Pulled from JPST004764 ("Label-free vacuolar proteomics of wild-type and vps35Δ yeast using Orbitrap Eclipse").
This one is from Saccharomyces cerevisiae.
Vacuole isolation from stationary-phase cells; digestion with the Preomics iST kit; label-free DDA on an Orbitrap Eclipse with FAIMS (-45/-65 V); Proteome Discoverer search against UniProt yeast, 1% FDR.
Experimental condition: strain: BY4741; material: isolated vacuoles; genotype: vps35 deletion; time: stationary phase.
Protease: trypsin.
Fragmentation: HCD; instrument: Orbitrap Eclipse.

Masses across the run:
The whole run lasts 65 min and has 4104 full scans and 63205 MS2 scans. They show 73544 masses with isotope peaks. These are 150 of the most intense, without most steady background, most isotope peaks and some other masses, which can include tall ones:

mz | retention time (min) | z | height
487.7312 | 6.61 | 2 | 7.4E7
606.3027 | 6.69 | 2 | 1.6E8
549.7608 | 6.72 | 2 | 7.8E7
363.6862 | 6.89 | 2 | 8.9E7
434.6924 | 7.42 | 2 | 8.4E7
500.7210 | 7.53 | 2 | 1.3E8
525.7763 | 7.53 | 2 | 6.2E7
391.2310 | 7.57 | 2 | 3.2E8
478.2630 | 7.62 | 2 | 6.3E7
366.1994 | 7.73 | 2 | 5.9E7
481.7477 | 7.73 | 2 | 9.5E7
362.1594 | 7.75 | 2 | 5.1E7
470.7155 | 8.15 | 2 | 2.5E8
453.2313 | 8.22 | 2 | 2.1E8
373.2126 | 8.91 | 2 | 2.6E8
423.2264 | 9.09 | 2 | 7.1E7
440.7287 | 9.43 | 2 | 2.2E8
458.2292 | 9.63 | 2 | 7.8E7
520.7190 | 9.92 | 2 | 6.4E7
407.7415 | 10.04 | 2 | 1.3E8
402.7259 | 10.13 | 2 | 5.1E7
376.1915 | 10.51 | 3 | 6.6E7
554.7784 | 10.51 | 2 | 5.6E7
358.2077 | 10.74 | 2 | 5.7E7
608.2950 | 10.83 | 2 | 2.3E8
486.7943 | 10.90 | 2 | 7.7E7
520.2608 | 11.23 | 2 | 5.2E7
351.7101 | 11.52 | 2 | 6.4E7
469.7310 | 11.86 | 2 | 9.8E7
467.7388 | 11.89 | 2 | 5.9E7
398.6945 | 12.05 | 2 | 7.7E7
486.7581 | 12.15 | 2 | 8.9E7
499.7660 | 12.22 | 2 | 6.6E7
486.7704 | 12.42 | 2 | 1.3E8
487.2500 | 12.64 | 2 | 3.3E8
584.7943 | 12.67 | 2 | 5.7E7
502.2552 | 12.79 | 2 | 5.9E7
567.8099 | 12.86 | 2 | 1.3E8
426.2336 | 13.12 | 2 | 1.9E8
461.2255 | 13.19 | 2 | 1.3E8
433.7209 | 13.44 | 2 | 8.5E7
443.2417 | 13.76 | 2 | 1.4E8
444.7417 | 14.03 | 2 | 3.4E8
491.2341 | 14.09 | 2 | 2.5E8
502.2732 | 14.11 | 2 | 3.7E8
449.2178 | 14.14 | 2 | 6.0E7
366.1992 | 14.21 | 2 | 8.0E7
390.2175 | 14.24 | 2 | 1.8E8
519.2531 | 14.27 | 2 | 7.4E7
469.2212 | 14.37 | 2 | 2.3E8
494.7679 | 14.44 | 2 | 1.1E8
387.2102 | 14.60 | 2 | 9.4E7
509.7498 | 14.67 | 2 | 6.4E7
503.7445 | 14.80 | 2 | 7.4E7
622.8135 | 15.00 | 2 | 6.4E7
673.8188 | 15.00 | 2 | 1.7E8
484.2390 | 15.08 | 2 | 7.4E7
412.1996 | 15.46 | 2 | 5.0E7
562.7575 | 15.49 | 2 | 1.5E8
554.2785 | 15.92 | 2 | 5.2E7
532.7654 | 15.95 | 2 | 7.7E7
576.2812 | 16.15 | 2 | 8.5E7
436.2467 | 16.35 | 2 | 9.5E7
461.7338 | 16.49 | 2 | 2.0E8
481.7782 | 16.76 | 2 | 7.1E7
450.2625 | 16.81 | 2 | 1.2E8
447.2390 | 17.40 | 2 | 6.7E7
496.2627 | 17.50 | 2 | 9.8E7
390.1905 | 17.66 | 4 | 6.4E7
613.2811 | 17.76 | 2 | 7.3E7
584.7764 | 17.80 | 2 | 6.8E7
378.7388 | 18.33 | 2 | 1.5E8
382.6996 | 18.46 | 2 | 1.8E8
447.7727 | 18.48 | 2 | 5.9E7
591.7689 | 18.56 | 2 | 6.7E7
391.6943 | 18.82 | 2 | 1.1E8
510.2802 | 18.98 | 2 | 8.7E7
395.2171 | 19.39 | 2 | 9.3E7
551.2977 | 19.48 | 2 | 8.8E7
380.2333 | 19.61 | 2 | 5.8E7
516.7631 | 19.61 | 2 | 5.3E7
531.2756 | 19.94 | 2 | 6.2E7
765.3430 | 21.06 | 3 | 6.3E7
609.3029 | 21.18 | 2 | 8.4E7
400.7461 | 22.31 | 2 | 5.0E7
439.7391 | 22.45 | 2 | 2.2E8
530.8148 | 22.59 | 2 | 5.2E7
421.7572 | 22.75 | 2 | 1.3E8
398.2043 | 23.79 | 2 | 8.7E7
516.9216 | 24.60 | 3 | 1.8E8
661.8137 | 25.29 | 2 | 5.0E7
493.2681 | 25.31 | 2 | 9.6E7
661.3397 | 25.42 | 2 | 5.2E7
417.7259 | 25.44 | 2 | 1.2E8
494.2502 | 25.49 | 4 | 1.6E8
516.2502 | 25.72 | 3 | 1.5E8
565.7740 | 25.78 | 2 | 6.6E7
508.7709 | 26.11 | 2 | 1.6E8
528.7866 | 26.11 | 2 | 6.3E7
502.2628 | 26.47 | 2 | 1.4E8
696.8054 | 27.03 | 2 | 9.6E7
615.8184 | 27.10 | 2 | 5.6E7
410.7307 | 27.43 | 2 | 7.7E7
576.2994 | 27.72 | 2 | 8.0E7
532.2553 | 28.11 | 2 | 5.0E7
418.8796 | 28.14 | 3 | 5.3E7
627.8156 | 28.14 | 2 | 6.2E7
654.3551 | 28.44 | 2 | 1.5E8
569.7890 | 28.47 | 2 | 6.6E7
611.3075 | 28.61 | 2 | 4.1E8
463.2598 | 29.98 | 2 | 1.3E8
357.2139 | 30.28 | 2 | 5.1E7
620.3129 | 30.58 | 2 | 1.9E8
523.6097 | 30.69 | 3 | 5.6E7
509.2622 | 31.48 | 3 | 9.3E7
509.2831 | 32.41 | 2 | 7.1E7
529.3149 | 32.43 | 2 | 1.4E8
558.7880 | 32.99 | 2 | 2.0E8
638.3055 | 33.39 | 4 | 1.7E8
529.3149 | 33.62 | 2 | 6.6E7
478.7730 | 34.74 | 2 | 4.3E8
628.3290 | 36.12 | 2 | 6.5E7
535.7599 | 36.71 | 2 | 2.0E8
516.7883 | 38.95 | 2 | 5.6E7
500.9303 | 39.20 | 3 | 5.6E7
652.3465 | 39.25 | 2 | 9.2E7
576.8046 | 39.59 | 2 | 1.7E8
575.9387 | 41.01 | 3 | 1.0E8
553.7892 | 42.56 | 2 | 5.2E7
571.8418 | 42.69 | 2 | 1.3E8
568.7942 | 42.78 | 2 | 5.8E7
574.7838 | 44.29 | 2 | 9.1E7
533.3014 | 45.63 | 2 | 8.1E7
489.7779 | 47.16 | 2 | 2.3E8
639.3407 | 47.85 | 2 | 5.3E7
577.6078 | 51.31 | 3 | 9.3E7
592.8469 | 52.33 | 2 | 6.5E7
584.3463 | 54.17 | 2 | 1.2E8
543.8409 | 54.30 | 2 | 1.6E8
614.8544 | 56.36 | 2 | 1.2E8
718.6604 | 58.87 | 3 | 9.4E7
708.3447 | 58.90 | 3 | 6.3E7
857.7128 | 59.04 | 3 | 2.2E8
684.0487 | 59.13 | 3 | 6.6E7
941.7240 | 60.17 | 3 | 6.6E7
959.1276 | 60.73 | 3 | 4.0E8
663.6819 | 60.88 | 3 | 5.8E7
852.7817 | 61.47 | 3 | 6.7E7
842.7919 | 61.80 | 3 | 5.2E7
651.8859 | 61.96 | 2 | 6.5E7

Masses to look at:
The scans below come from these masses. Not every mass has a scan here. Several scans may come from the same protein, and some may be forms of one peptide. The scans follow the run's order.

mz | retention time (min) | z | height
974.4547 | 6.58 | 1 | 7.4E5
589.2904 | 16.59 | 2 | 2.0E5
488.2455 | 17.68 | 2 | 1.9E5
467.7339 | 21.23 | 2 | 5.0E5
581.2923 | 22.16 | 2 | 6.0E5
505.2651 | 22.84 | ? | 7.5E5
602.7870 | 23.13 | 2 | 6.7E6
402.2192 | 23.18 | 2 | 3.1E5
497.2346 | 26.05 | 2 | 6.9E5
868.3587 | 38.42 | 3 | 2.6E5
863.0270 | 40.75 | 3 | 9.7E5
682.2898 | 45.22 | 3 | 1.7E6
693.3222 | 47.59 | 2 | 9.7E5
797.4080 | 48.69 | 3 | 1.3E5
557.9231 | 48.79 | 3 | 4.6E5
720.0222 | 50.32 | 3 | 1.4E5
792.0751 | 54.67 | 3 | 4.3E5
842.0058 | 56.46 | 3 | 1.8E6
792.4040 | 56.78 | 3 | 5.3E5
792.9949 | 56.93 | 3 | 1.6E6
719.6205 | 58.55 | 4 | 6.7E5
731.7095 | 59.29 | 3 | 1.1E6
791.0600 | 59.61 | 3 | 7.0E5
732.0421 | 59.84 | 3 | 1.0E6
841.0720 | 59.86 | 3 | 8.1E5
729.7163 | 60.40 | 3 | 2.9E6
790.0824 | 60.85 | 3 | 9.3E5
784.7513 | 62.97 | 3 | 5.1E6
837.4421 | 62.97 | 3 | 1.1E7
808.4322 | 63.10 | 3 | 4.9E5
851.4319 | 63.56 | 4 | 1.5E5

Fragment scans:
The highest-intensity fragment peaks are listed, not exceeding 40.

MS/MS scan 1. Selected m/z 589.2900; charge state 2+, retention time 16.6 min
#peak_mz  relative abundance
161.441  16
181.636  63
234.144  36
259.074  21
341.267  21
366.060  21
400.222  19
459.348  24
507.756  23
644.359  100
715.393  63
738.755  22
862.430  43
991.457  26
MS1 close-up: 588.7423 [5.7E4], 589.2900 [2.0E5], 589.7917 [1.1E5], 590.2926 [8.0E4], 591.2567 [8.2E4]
Suggested sequence: VSEM(+15.99)APDVVSK, probability 99%
Source protein: Protein SNQ2 (SNQ2, P32568)
Ion assignments:
y2	234.14
y6	644.36
y7	715.39
y8	862.43

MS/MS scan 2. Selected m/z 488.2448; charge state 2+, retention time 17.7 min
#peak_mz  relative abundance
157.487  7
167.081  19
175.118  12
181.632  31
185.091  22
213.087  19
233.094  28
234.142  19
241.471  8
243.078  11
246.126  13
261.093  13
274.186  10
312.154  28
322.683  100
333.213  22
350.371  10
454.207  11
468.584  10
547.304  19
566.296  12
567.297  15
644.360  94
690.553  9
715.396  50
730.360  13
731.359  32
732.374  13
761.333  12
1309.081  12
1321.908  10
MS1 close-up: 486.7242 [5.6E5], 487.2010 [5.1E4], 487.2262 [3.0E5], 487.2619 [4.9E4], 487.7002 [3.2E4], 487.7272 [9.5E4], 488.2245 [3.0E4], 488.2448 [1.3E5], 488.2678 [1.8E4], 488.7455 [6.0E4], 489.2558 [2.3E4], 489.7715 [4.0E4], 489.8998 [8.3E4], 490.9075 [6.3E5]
Compared with scan 1, the neutral mass is about 202.09 Da lighter. Shared peaks include that scan's y2, y6 and y7.
Suggested sequence: EMAPDVVSK, probability 99%
Source protein: Protein SNQ2 (SNQ2, P32568)
Ion assignments:
int(PD-28)	185.09
int(PD)	213.09
a2	233.09
y2	234.14
b2-18	243.08
b2	261.09
int(PDV)	312.15
y6^2+	322.68
y3	333.21
y5	547.30
y6	644.36
y7	715.40

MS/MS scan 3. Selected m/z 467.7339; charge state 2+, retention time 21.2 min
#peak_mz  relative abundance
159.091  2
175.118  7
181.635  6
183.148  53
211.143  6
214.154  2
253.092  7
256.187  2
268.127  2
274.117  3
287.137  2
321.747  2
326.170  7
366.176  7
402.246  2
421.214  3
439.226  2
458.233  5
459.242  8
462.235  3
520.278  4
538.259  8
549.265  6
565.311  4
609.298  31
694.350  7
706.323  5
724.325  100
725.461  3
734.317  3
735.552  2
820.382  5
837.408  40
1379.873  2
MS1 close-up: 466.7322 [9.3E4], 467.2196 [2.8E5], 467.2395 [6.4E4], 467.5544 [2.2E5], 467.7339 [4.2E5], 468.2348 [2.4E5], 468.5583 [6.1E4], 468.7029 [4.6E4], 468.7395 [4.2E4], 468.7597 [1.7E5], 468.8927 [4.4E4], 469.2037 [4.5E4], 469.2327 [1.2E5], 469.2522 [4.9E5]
Suggested sequence: PIDASFER, probability 99%
Source protein: Protein SNQ2 (SNQ2, P32568)
Ion assignments:
y1	175.12
a2	183.15
b2	211.14
y2-17	287.14
b3	326.17
y4	538.26
y5	609.30
y6	724.33
y7-17	820.38
y7	837.41

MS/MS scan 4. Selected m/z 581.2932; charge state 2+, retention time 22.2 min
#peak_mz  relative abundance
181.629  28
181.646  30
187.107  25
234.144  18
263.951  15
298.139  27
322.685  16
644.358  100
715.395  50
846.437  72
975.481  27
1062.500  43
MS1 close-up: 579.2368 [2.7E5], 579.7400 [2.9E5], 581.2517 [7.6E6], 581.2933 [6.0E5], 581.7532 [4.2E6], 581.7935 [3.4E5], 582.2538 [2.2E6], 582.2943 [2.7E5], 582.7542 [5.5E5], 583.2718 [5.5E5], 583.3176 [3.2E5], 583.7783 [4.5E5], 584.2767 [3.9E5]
Compared with scan 1, this peptide measures about 15.99 Da lighter. Recurring here: scan 1's y2, y6 and y7. Moved by the same mass: scan 1's y8 to 846.44.
Suggested sequence: VSEMAPDVVSK, probability 99%
Source protein: Protein SNQ2 (SNQ2, P32568)
Ion assignments:
b2	187.11
y2	234.14
b3-18	298.14
y6^2+	322.69
y6	644.36
y7	715.40
y8	846.44
y9	975.48
y10	1062.50

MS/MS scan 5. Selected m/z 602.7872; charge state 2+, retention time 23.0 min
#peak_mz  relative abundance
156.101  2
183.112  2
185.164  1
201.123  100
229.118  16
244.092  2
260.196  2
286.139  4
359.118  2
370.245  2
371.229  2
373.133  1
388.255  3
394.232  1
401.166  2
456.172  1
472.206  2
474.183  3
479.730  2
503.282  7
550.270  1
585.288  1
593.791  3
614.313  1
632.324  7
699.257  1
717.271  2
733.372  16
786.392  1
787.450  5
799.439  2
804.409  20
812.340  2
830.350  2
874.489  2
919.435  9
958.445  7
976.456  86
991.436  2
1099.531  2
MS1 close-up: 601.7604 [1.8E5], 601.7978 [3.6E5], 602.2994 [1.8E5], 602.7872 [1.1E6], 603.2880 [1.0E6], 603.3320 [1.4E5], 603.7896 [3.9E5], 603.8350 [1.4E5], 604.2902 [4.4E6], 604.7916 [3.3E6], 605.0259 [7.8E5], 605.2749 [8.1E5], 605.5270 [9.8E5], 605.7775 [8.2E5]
Suggested sequence: DIGDATEDQIK, probability 99%
Source protein: Vacuolar v-SNARE NYV1 (NYV1, Q12255)
Ion assignments:
a2	201.12
b2	229.12
int(DQ)	244.09
y2	260.20
b3	286.14
y3-18	370.25
y3-17	371.23
int(EDQ)	373.13
y3	388.26
b4	401.17
b5	472.21
int(TEDQ)	474.18
y9-18^2+	479.73
y4	503.28
y5-18	614.31
y5	632.32
y6	733.37
y7-18	786.39
y7	804.41
y8	919.44
y9-18	958.45
y9	976.46

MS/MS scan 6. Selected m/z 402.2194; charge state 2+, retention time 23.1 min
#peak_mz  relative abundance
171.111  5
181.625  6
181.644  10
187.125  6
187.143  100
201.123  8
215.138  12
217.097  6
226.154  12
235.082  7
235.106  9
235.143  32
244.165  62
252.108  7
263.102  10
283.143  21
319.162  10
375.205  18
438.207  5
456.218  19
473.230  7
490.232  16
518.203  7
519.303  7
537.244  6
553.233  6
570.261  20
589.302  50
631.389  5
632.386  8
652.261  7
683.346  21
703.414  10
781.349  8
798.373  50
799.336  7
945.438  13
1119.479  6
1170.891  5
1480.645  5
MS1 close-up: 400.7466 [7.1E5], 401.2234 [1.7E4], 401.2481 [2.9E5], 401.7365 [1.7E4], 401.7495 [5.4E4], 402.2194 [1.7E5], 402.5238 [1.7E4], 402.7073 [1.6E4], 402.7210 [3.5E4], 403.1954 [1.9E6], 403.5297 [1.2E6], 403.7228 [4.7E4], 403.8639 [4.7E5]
Suggested sequence: TLVDMPK, probability 98%
Source protein: Vacuolar v-SNARE NYV1 (NYV1, Q12255)
Ion assignments:
a2	187.14
b2	215.14
y2-18	226.15
y2	244.17
y3	375.21
y4	490.23
y5	589.30

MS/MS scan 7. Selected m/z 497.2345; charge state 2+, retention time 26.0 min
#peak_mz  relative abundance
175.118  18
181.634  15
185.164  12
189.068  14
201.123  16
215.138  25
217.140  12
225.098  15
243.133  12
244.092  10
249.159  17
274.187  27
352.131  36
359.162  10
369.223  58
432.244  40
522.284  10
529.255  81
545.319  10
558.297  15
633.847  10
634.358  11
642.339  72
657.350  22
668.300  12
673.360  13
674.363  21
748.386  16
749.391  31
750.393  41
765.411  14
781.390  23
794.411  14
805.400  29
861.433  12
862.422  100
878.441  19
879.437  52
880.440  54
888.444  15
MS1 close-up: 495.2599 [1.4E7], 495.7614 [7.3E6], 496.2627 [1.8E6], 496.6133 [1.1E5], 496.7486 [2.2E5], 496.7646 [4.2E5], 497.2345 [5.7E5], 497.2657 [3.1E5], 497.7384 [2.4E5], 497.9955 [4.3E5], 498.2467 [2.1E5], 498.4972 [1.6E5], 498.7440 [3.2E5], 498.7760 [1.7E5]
Suggested sequence: MGYLC(+57.02)PPR, probability 99%
Source protein: Protein SNQ2 (SNQ2, P32568) (or a close relative)
Ion assignments:
y1	175.12
b2	189.07
b3	352.13
y3	369.22
y4	529.26
y5	642.34
y6	805.40
y7	862.42

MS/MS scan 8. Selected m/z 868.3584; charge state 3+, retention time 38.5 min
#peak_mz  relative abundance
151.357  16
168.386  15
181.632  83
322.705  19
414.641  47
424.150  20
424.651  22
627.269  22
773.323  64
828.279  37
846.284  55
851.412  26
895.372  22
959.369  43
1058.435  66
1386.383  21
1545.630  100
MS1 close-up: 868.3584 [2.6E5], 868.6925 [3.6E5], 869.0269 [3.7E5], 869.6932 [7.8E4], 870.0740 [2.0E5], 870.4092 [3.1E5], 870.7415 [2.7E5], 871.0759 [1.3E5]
Suggested sequence: HM(+15.99)DC(+57.02)ANTLVPSGGDYDNLSDDYK, probability 60%
Source protein: Protein SNQ2 (SNQ2, P32568), if the peptide is right
Ion assignments:
b7-18^2+	414.64
y14^2+	773.32
b7-18	828.28
b7	846.28
b8-64	895.37
b8	959.37
b9	1058.44
y14	1545.63

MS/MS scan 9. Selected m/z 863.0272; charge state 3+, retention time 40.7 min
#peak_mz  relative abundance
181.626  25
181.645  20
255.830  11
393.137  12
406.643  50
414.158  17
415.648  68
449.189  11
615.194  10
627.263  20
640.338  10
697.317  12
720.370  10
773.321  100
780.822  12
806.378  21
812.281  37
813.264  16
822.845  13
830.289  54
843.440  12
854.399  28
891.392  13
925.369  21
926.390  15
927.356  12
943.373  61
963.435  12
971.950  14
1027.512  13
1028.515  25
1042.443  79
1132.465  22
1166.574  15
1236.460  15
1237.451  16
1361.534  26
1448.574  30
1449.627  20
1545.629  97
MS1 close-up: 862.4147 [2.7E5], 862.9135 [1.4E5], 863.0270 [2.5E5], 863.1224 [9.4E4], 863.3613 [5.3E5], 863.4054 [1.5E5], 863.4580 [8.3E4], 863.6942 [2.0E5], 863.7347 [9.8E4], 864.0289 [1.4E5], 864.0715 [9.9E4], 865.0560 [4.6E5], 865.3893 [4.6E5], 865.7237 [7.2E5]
Suggested sequence: HMDC(+57.02)ANTLVPSGGDYDNLSDDYK, probability 90%
Source protein: Protein SNQ2 (SNQ2, P32568)
Ion assignments:
int(YDN)	393.14
b7-18^2+	406.64
int(PSGGD)	414.16
b7^2+	415.65
b5	615.19
y5	627.26
y14^2+	773.32
b7-18	812.28
b7-17	813.26
y15^2+	822.85
b7	830.29
y7	854.40
b8-18	925.37
b8	943.37
b9	1042.44
y9	1132.47
y12	1361.53
y13	1448.57
y14	1545.63

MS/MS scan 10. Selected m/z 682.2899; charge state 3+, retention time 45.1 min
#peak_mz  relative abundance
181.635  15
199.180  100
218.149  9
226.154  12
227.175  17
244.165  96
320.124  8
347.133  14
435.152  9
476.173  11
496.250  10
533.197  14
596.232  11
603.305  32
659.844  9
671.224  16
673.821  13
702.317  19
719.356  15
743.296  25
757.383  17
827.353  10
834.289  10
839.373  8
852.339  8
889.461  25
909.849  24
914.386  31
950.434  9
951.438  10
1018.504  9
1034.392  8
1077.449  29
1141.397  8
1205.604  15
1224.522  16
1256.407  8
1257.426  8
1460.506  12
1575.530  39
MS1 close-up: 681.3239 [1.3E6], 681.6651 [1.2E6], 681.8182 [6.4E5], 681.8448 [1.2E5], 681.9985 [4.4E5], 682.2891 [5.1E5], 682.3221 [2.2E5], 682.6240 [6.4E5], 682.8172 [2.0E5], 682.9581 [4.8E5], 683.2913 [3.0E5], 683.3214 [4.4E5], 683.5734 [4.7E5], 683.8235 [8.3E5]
Suggested sequence: LIDGFDC(+57.02)FYSTDDHDPK, probability 99%
Source protein: Vacuolar v-SNARE NYV1 (NYV1, Q12255)
Ion assignments:
a2	199.18
y2-18	226.15
b2	227.18
y2	244.17
int(DGF)	320.12
int(DGFD)	435.15
y4	496.25
y7	827.35
y14^2+	852.34
y15^2+	909.85
y8	914.39
y9	1077.45
y10	1224.52

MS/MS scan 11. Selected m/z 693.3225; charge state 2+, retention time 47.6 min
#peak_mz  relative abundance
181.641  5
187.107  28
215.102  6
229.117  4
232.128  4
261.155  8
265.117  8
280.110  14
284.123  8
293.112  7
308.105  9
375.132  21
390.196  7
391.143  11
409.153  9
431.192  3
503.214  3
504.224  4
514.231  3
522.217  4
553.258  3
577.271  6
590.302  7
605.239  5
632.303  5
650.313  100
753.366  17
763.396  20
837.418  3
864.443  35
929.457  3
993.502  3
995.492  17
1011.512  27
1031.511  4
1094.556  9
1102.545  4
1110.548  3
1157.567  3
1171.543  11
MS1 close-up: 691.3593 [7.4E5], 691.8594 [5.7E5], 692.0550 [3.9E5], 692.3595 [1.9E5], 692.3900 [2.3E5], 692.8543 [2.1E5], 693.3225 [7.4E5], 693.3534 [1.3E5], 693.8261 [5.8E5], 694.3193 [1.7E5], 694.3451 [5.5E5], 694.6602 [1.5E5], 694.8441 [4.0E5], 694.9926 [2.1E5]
Suggested sequence: DVC(+57.02)FTIPYEGGK, probability 99%
Source protein: Protein SNQ2 (SNQ2, P32568)
Ion assignments:
a2	187.11
b2	215.10
y3	261.16
int(C(+57.02)F-28)	280.11
int(C(+57.02)F)	308.11
b3	375.13
y4	390.20
int(C(+57.02)FT-18)	391.14
int(C(+57.02)FT)	409.15
y5	553.26
y10-18^2+	577.27
b5-18	605.24
y6-18	632.30
y6	650.31
y7	763.40
y8	864.44
y9-18	993.50
y9	1011.51
y10	1171.54
Probable second peptide in the scan: EYVELYTQWR/2 at m/z 693.84, with b2 293.11, y4 590.30, y5 753.37, y7 995.49, y8 1094.56

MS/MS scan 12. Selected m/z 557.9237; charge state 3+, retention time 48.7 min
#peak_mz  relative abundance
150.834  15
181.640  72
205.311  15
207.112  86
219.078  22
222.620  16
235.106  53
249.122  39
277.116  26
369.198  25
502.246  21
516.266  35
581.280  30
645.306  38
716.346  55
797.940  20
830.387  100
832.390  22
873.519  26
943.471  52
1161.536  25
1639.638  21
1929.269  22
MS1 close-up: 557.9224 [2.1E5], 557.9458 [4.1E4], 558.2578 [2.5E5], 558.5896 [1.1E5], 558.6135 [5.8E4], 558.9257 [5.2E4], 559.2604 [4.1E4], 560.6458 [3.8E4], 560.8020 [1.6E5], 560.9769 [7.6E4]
Suggested sequence: YAFESMLNAEFHGR, probability 99%
Source protein: Protein SNQ2 (SNQ2, P32568) (or a close relative)
Ion assignments:
a2	207.11
int(SM)	219.08
b2	235.11
int(FE-28)	249.12
int(FE)	277.12
y3	369.20
y4	516.27
y10^2+	581.28
y5	645.31
y6	716.35
y7	830.39
y8	943.47
y10	1161.54

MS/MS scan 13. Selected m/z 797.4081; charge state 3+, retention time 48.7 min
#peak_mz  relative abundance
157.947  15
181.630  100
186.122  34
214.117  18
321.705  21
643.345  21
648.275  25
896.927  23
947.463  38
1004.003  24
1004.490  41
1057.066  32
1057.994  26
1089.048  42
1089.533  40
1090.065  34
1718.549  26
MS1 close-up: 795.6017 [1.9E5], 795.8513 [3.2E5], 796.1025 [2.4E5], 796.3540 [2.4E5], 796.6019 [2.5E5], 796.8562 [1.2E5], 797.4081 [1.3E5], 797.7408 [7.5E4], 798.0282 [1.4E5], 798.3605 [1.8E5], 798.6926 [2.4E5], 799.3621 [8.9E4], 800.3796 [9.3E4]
Suggested sequence: NVGIITGDM(+15.99)LVNGRPIDASFER, probability 60%
Source protein: Protein SNQ2 (SNQ2, P32568), if the peptide is right
Ion assignments:
a2	186.12
b2	214.12
y16^2+	896.93
y17^2+	947.46
y18^2+	1004.00
y20^2+	1089.05

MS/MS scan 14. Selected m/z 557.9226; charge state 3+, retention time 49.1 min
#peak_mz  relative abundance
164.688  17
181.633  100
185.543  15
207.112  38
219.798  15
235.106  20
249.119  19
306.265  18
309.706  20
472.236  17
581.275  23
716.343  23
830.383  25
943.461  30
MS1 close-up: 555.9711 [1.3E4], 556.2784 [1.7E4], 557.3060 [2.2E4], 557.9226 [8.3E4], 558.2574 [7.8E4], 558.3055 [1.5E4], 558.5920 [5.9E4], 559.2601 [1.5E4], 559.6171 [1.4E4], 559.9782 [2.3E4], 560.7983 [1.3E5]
The same precursor as scan 12 and at about the same time. Shared peaks include scan 12's b2, y6, y7, y8 and y10^2+.
Suggested sequence: YAFESMLNAEFHGR, probability 90%
Source protein: Protein SNQ2 (SNQ2, P32568) (or a close relative)
Ion assignments:
a2	207.11
b2	235.11
y8^2+	472.24
y10^2+	581.28
y6	716.34
y7	830.38
y8	943.46

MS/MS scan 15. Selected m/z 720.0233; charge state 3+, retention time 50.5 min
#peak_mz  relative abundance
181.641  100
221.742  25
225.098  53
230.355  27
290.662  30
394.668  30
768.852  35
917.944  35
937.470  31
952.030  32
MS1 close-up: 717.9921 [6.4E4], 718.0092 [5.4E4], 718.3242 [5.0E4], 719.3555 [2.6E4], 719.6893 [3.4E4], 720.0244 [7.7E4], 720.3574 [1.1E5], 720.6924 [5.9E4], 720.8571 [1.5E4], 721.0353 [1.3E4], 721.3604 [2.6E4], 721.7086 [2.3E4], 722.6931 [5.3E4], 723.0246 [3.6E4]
Suggested sequence: SHVGQILDSFHEELVEYR, probability 60%
Source protein: Vacuolar v-SNARE NYV1 (NYV1, Q12255), if the peptide is right
Ion assignments:
b2	225.10
y15^2+	917.94
b9	937.47

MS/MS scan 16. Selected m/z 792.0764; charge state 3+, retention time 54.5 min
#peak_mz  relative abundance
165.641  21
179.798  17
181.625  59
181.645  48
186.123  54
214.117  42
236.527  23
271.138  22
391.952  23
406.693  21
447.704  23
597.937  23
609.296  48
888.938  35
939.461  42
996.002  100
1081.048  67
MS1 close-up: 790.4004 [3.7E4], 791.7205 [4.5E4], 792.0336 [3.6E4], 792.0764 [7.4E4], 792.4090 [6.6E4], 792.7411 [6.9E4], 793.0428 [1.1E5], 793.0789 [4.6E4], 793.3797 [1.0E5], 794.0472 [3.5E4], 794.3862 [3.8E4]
Suggested sequence: NVGIITGDMLVNGRPIDASFER, probability 90%
Source protein: Protein SNQ2 (SNQ2, P32568)
Ion assignments:
a2	186.12
b2	214.12
b3	271.14
y5	609.30
y16^2+	888.94
y17^2+	939.46
y18^2+	996.00
y20^2+	1081.05

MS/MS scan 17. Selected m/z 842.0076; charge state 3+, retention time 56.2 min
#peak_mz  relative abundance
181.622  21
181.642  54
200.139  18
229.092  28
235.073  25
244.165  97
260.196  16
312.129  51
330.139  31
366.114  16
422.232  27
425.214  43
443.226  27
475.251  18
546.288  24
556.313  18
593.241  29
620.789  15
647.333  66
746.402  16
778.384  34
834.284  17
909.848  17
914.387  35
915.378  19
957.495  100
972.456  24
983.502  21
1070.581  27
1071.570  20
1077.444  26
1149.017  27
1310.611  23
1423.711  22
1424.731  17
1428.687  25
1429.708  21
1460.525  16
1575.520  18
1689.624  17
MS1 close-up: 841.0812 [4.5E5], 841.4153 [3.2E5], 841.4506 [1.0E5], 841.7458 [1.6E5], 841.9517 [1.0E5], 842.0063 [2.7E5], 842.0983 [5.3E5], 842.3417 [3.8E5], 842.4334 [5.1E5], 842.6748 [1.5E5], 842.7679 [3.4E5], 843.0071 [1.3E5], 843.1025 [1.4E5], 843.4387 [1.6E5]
Compared with scan 10, this peptide measures about 479.15 Da heavier. The peaks in common include scan 10's y2, y8, y9 and y15^2+.
Suggested sequence: M(+15.99)SMNLIDGFDC(+57.02)FYSTDDHDPK, probability 80%; MSM(+15.99)NLIDGFDC(+57.02)FYSTDDHDPK, probability 10%
The site of the modification is ambiguous.
Source protein: Vacuolar v-SNARE NYV1 (NYV1, Q12255)
Ion assignments for the first candidate:
b2	235.07
y2	244.17
b3	366.11
b5	593.24
y15^2+	909.85
y8	914.39
y9	1077.44

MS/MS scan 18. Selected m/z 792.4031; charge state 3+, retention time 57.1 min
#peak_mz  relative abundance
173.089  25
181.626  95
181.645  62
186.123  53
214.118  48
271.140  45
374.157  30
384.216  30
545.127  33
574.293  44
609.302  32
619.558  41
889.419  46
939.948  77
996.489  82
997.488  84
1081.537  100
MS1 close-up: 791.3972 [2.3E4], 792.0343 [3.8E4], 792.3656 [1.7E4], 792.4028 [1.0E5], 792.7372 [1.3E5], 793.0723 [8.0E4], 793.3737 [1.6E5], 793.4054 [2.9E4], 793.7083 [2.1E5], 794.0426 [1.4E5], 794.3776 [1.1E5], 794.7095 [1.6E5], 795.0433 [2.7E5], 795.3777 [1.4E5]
Against scan 16, this peptide measures about 0.98 Da heavier. Shared peaks include scan 16's b2, b3 and y5. Moved by the same mass, divided by the ion's charge: scan 16's y16^2+ to 889.42, y17^2+ to 939.95, y18^2+ to 996.49, y20^2+ to 1081.54.
Suggested sequence: NVGIITGDMLVN(+0.98)GRPIDASFER, probability 90%
Source protein: Protein SNQ2 (SNQ2, P32568)
Ion assignments:
a2	186.12
b2	214.12
b3	271.14
b4	384.22
y10^2+	574.29
y5	609.30
y16^2+	889.42
y17^2+	939.95
y18^2+	996.49
b10-17	997.49
y20^2+	1081.54

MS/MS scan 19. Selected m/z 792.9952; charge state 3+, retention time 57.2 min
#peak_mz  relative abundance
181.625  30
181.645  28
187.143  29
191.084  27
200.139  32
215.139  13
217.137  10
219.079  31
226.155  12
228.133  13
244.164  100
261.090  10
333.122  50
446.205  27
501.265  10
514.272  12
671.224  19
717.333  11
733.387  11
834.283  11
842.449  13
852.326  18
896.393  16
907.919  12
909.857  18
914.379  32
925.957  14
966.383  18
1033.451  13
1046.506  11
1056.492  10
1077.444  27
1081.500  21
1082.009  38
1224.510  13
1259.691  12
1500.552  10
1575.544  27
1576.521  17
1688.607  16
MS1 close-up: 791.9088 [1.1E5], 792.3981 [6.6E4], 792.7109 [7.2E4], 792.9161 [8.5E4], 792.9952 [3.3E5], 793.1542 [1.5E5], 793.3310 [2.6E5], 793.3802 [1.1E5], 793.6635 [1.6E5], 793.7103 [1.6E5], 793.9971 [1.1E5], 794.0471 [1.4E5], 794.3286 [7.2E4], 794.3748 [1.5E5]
Compared with scan 10, the neutral mass is about 332.12 Da heavier. Shared peaks include that scan's y2, y8, y9, y10 and y14^2+.
Suggested sequence: SMNLIDGFDC(+57.02)FYSTDDHDPK, probability 90%
Source protein: Vacuolar v-SNARE NYV1 (NYV1, Q12255)
Ion assignments:
a2	191.08
int(NL-28)	200.14
b2	219.08
y2-18	226.16
int(NL)	228.13
y2	244.16
b3	333.12
b4	446.21
y14^2+	852.33
y8	914.38
y16^2+	966.38
y9	1077.44
y10	1224.51

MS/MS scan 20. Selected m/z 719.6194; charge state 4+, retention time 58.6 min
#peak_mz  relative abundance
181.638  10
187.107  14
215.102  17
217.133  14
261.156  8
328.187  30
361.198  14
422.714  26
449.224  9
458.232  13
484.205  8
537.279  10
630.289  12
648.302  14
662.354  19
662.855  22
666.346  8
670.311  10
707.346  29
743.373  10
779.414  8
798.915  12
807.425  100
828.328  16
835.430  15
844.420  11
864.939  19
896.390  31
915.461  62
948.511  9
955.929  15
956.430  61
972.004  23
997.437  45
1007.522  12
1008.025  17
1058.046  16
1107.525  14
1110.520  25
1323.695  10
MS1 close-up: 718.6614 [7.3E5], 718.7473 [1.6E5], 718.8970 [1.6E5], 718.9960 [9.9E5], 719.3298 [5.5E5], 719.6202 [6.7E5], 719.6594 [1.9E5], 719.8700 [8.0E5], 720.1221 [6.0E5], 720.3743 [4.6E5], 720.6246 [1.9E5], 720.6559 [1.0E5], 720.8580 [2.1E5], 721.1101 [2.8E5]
Suggested sequence: QATAEFLTALTDPNGFHLIKPGYENK, probability 90%
Source protein: Protein SNQ2 (SNQ2, P32568)
Ion assignments:
y2	261.16
b5-17	484.21
b6-18	630.29
b6	648.30
b7-18	743.37
y14-17^2+	798.92
y14^2+	807.43
y7	835.43
b8-18	844.42
y15^2+	864.94
y16^2+	915.46
y8	948.51
y17^2+	972.00
y18^2+	1007.52
y18^2+ iso1	1008.03
y19^2+	1058.05

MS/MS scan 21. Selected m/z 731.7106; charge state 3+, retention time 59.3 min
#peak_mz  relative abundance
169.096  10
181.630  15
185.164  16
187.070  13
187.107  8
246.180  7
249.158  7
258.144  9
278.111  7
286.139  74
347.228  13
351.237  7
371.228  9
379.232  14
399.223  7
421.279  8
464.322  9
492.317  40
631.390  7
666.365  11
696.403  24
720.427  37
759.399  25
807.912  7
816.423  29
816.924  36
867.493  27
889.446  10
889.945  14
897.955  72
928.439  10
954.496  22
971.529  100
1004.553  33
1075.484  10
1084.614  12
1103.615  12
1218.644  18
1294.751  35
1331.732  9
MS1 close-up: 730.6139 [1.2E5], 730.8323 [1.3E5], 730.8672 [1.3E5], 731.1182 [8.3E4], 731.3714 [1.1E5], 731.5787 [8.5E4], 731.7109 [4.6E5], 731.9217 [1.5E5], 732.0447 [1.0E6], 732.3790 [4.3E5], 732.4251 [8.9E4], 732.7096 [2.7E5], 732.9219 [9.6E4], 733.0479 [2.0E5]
Suggested sequence: ADVIYNGELDVHFPYLTVK, probability 99%
Source protein: Protein SNQ2 (SNQ2, P32568)
Ion assignments:
b2	187.07
y2	246.18
a3	258.14
int(YN)	278.11
b3	286.14
y3	347.23
a4	371.23
b4	399.22
y11^2+	666.37
y6	720.43
y13^2+	759.40
y14-17^2+	807.91
y14^2+	816.42
y14^2+ iso1	816.92
y7	867.49
y15-17^2+	889.45
y15-17^2+ iso1	889.95
y15^2+	897.96
y16^2+	954.50
y8	1004.55
y9	1103.62
y10	1218.64
y11	1331.73

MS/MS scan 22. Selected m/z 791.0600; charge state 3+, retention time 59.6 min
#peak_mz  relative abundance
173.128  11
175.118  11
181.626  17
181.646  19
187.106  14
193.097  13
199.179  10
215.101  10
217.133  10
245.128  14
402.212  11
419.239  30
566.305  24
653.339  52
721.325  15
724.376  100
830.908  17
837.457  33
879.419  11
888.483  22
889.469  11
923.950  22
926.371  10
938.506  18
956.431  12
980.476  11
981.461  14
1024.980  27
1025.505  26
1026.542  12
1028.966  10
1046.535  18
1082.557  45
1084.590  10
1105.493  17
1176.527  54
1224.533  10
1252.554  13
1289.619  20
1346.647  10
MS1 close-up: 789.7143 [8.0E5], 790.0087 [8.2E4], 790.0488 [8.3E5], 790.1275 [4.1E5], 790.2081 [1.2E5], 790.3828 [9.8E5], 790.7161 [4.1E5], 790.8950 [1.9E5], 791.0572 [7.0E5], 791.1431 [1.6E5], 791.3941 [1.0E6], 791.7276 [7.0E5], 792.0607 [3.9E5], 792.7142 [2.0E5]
Suggested sequence: GYSLYHPSAEAIGSTLASFPFR, probability 99%
Source protein: Protein SNQ2 (SNQ2, P32568)
Ion assignments:
y1	175.12
a2	193.10
int(FP-28)	217.13
int(FP)	245.13
y3-17	402.21
y3	419.24
y4	566.31
y5	653.34
b6	721.33
y6	724.38
y7	837.46
y8	938.51
b20^2+	1025.51
y10	1082.56
b10	1105.49
b11	1176.53
b12	1289.62
b13	1346.65

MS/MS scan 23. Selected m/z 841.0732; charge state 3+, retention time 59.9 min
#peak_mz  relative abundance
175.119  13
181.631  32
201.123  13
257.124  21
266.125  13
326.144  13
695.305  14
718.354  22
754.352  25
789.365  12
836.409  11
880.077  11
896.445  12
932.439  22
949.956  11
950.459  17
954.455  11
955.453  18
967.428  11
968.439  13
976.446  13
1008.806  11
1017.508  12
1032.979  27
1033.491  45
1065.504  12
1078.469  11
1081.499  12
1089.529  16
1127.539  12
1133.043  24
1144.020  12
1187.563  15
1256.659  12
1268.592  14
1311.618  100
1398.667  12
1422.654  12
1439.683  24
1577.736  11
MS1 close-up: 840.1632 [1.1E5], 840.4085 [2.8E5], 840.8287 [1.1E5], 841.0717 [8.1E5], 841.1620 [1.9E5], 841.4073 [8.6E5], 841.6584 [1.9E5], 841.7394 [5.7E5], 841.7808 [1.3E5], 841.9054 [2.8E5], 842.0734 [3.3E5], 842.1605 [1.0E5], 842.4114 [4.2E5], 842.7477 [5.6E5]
Suggested sequence: AGQSILC(+57.02)TIHQ(+0.98)PSATLFEEFDR, probability 80%
Source protein: Protein SNQ2 (SNQ2, P32568), if the peptide is right
Ion assignments:
y1	175.12
int(SI)	201.12
b3	257.12
b4-18	326.14
y5	695.31
y13^2+	789.37
y15^2+	896.45
y7	955.45
y16-18^2+	967.43
y16^2+	976.45
y17^2+	1032.98
y18^2+	1089.53
y9	1127.54
y19^2+	1133.04
y11	1311.62
y12-18	1422.65
y13	1577.74

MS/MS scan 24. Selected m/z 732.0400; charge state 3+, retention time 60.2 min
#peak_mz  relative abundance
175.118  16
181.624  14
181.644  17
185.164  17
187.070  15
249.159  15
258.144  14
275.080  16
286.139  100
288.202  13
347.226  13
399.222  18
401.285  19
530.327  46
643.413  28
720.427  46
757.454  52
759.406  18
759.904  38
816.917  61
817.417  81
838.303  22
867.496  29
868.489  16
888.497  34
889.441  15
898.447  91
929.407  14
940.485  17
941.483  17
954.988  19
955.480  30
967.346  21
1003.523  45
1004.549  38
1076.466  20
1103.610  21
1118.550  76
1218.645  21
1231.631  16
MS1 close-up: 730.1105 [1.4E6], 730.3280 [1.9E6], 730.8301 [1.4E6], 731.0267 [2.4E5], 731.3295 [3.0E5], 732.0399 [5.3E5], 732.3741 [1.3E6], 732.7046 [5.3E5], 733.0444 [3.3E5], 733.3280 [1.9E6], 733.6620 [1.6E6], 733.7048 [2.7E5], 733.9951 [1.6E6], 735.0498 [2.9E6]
Compared with scan 21, this peptide measures about 0.99 Da heavier. Shared peaks include scan 21's b4, y3, y6, y7, y8, y9, y10 and y13^2+. Shifted by that mass, divided by the ion's charge: that scan's y14^2+ to 816.92, y15^2+ to 898.45, y16^2+ to 954.99.
Suggested sequence: ADVIYN(+0.98)GELDVHFPYLTVK, probability 95%
Source protein: Protein SNQ2 (SNQ2, P32568)
Ion assignments:
b2	187.07
a3	258.14
b3	286.14
y3	347.23
b4	399.22
y6	720.43
y13^2+	759.41
y14^2+	816.92
y14^2+ iso1	817.42
y7	867.50
y15-18^2+	889.44
y15^2+	898.45
y16^2+	954.99
y8	1004.55
y9	1103.61
y10	1218.65

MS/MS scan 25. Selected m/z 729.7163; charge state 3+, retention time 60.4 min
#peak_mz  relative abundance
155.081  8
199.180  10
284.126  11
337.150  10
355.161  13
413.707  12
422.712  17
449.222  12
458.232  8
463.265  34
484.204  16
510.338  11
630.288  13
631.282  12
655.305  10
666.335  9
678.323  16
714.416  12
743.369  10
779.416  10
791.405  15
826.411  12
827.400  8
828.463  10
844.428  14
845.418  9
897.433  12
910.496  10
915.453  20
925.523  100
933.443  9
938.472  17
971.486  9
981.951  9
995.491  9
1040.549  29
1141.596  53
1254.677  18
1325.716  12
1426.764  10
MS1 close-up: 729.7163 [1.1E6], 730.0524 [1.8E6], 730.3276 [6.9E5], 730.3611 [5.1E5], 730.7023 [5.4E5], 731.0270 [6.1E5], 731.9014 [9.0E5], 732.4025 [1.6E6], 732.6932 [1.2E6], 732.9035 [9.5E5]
Suggested sequence: QATAEFLTALTDPNGFHLIK, probability 90%
Source protein: Protein SNQ2 (SNQ2, P32568)
Ion assignments:
b3-17	284.13
b4-17	355.16
y8^2+	463.27
b5-17	484.20
y4	510.34
b6-18	630.29
int(PNGFHL)	666.34
b7-18	743.37
y7	828.46
b9-18	915.45
y8	925.52
y9	1040.55
y10	1141.60
y11	1254.68
y12	1325.72
y13	1426.76

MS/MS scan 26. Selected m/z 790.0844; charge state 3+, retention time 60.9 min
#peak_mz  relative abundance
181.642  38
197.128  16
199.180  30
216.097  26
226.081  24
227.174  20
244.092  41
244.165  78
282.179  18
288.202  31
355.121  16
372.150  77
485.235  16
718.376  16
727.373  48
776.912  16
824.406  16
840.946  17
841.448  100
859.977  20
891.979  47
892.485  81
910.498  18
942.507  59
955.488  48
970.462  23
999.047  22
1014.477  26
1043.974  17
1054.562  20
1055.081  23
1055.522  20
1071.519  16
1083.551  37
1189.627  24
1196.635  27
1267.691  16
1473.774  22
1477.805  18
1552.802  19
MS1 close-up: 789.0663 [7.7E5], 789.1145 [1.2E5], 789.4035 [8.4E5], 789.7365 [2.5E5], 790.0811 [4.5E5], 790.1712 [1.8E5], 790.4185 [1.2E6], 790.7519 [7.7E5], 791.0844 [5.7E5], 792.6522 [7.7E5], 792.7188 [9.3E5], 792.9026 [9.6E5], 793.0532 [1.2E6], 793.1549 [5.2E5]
Suggested sequence: NEQITPVIFHNLIMDM(+15.99)VLPK, probability 85%
Source protein: Vacuolar v-SNARE NYV1 (NYV1, Q12255)
Ion assignments:
a2	216.10
b2-18	226.08
b2	244.09
y2	244.17
b3-17	355.12
b3	372.15
b4	485.24
y6	718.38
y15^2+	891.98
y15^2+ iso1	892.49
y16^2+	942.51
y17^2+	999.05
y18-17^2+	1054.56
y10	1189.63

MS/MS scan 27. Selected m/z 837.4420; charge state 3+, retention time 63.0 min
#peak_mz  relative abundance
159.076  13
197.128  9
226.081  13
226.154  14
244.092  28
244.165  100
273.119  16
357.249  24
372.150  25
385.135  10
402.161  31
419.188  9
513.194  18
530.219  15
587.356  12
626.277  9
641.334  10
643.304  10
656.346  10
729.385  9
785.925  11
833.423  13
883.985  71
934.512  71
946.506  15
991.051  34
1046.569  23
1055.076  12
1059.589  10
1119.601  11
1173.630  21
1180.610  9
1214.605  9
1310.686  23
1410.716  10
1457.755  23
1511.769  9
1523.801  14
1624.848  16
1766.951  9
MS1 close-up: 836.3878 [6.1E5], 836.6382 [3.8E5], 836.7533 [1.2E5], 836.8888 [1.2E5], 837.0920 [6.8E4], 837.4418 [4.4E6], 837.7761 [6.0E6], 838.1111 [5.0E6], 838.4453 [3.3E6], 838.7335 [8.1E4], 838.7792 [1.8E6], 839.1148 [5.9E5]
Suggested sequence: SANEQITPVIFHNLIMDMVLPK, probability 99%
Source protein: Vacuolar v-SNARE NYV1 (NYV1, Q12255)
Ion assignments:
b2	159.08
int(PV)	197.13
int(NE-18)	226.08
y2-18	226.15
int(NE)	244.09
y2	244.17
b3	273.12
y3	357.25
int(NEQ)	372.15
b4-17	385.14
b4	402.16
b5-17	513.19
b5	530.22
y5	587.36
b6-17	626.28
b6	643.30
y12^2+	729.39
y13^2+	785.93
y7	833.42
y15^2+	883.99
y16^2+	934.51
y8	946.51
y17^2+	991.05
y18-17^2+	1046.57
y18^2+	1055.08
y9	1059.59
y19^2+	1119.60
y10	1173.63
y11	1310.69
y12	1457.76
y15	1766.95

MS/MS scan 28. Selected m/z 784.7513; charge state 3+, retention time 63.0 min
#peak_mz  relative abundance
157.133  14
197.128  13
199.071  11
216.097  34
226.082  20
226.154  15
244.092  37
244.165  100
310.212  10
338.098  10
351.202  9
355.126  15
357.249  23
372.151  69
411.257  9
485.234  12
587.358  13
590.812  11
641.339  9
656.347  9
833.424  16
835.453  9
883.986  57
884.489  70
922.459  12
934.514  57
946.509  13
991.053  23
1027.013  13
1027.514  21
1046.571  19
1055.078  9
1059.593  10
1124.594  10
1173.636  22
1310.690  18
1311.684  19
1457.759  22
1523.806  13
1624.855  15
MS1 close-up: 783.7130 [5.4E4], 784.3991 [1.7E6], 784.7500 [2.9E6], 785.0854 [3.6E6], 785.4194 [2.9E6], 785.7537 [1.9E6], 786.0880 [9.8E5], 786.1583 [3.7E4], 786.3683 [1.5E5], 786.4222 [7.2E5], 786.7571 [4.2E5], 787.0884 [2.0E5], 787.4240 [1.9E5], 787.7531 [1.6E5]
Relative to scan 26, this peptide measures about 16.00 Da lighter. Recurring here: scan 26's b2, b3, b4 and y2. Moved by the same mass, divided by the ion's charge: that scan's y10 to 1173.64, y15^2+ to 883.99, y16^2+ to 934.51, y17^2+ to 991.05.
Suggested sequence: NEQITPVIFHNLIMDMVLPK, probability 99%
Source protein: Vacuolar v-SNARE NYV1 (NYV1, Q12255)
Ion assignments:
int(PV)	197.13
a2	216.10
b2-18	226.08
y2-18	226.15
b2	244.09
y2	244.17
int(PVI)	310.21
b3-17	355.13
y3	357.25
b3	372.15
int(ITPV)	411.26
b4	485.23
y5	587.36
y7	833.42
y14^2+	835.45
y15^2+	883.99
y15^2+ iso1	884.49
y16^2+	934.51
y8	946.51
y17^2+	991.05
y18-17^2+	1046.57
y18^2+	1055.08
y9	1059.59
y10	1173.64
y11	1310.69
y11 iso1	1311.68
y12	1457.76

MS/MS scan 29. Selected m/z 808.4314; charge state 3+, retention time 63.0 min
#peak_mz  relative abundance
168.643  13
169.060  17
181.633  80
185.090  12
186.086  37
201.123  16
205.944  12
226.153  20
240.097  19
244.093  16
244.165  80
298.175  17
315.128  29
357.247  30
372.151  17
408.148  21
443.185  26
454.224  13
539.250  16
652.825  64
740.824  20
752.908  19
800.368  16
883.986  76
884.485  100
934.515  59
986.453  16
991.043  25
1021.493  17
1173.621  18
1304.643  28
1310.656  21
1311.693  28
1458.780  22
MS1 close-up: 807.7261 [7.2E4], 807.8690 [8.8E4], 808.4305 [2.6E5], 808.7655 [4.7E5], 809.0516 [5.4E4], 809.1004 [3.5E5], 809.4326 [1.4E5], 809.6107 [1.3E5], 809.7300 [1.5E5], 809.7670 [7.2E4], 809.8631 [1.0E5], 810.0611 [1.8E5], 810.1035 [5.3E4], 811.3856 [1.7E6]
Against scan 28, this peptide measures about 71.04 Da heavier. The peaks in common include scan 28's y2, y3, y10, y15^2+, y16^2+ and y17^2+. Shifted by that mass: that scan's b2 to 315.13 (b3 here), b3 to 443.19 (b4 here).
Suggested sequence: ANEQITPVIFHNLIMDMVLPK, probability 90%
Source protein: Vacuolar v-SNARE NYV1 (NYV1, Q12255)
Ion assignments:
b2-17	169.06
b2	186.09
y2-18	226.15
int(NE)	244.09
y2	244.17
int(TPV)	298.18
b3	315.13
y3	357.25
int(NEQ)	372.15
b4	443.19
b5-17	539.25
y15^2+	883.99
y15^2+ iso1	884.49
y16^2+	934.52
y17^2+	991.04
y10	1173.62

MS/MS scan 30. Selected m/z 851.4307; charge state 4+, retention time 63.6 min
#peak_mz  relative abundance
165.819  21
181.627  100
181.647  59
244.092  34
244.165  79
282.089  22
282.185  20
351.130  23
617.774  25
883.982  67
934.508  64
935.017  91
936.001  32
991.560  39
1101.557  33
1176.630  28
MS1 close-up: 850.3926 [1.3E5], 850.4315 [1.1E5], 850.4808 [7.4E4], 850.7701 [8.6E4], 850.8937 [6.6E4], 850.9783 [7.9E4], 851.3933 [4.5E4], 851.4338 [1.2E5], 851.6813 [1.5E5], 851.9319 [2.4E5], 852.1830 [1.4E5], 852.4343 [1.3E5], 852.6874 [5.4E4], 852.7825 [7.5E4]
Compared with scan 27, the neutral mass is about 892.39 Da heavier. The peaks in common include scan 27's y2, y15^2+ and y16^2+.
Suggested sequence: NENYGTITSANEQITPVIFHNLIMDMVLPK, probability 60%
Source protein: Vacuolar v-SNARE NYV1 (NYV1, Q12255), if the peptide is right
Ion assignments:
b2	244.09
y2	244.17
y15^2+	883.98
y16^2+	934.51
y16^2+ iso1	935.02
y20^2+	1176.63

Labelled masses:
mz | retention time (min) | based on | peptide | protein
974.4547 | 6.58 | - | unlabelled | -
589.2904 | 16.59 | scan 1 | VSEM(+15.99)APDVVSK | SNQ2
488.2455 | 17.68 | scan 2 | EMAPDVVSK | SNQ2
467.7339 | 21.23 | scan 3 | PIDASFER | SNQ2
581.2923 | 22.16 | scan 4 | VSEMAPDVVSK | SNQ2
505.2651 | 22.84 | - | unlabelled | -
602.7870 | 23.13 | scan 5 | DIGDATEDQIK | NYV1
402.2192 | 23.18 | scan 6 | TLVDMPK | NYV1
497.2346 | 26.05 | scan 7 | MGYLC(+57.02)PPR | SNQ2 (or a close relative)
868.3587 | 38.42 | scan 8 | HM(+15.99)DC(+57.02)ANTLVPSGGDYDNLSDDYK (uncertain) | SNQ2, if the peptide is right
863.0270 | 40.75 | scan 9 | HMDC(+57.02)ANTLVPSGGDYDNLSDDYK | SNQ2
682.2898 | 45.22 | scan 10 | LIDGFDC(+57.02)FYSTDDHDPK | NYV1
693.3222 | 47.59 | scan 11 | DVC(+57.02)FTIPYEGGK | SNQ2
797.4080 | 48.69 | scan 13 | NVGIITGDM(+15.99)LVNGRPIDASFER (uncertain) | SNQ2, if the peptide is right
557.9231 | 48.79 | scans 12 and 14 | YAFESMLNAEFHGR | SNQ2 (or a close relative)
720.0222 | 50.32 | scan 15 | SHVGQILDSFHEELVEYR (uncertain) | NYV1, if the peptide is right
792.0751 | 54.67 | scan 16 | NVGIITGDMLVNGRPIDASFER | SNQ2
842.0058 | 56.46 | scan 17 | M(+15.99)SMNLIDGFDC(+57.02)FYSTDDHDPK (site uncertain) | NYV1
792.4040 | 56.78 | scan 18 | NVGIITGDMLVN(+0.98)GRPIDASFER | SNQ2
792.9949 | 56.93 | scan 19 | SMNLIDGFDC(+57.02)FYSTDDHDPK | NYV1
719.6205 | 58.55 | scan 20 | QATAEFLTALTDPNGFHLIKPGYENK | SNQ2
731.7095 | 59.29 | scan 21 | ADVIYNGELDVHFPYLTVK | SNQ2
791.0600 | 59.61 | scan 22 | GYSLYHPSAEAIGSTLASFPFR | SNQ2
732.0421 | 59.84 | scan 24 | ADVIYN(+0.98)GELDVHFPYLTVK | SNQ2
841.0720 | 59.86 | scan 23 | AGQSILC(+57.02)TIHQ(+0.98)PSATLFEEFDR (uncertain) | SNQ2, if the peptide is right
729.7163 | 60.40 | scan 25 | QATAEFLTALTDPNGFHLIK | SNQ2
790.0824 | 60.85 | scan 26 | NEQITPVIFHNLIMDM(+15.99)VLPK | NYV1
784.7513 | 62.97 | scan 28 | NEQITPVIFHNLIMDMVLPK | NYV1
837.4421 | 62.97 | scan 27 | SANEQITPVIFHNLIMDMVLPK | NYV1
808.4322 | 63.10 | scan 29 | ANEQITPVIFHNLIMDMVLPK | NYV1
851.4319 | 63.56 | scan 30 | NENYGTITSANEQITPVIFHNLIMDMVLPK (uncertain) | NYV1, if the peptide is right

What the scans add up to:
- Scans 1, 2, 3, 4, 7, 9, 11, 12, 14, 16, 18, 20, 21, 22, 24 and 25: 12 peptides of Protein SNQ2 (SNQ2, P32568). These scans cover residues 67-77, 237-255, 404-437, 585-606, 700-736, 857-868 and 906-927 of its 1501 residues. 2 of the peptides could also come from a close relative. Scans 8, 13 and 23 may belong here too.
- Scans 5, 6, 10, 17, 19, 26, 27, 28 and 29: 8 peptides of Vacuolar v-SNARE NYV1 (NYV1, Q12255). These scans cover residues 36-57, 69-89, 96-102 and 166-176 of its 253 residues. Scans 15 and 30 may belong here too.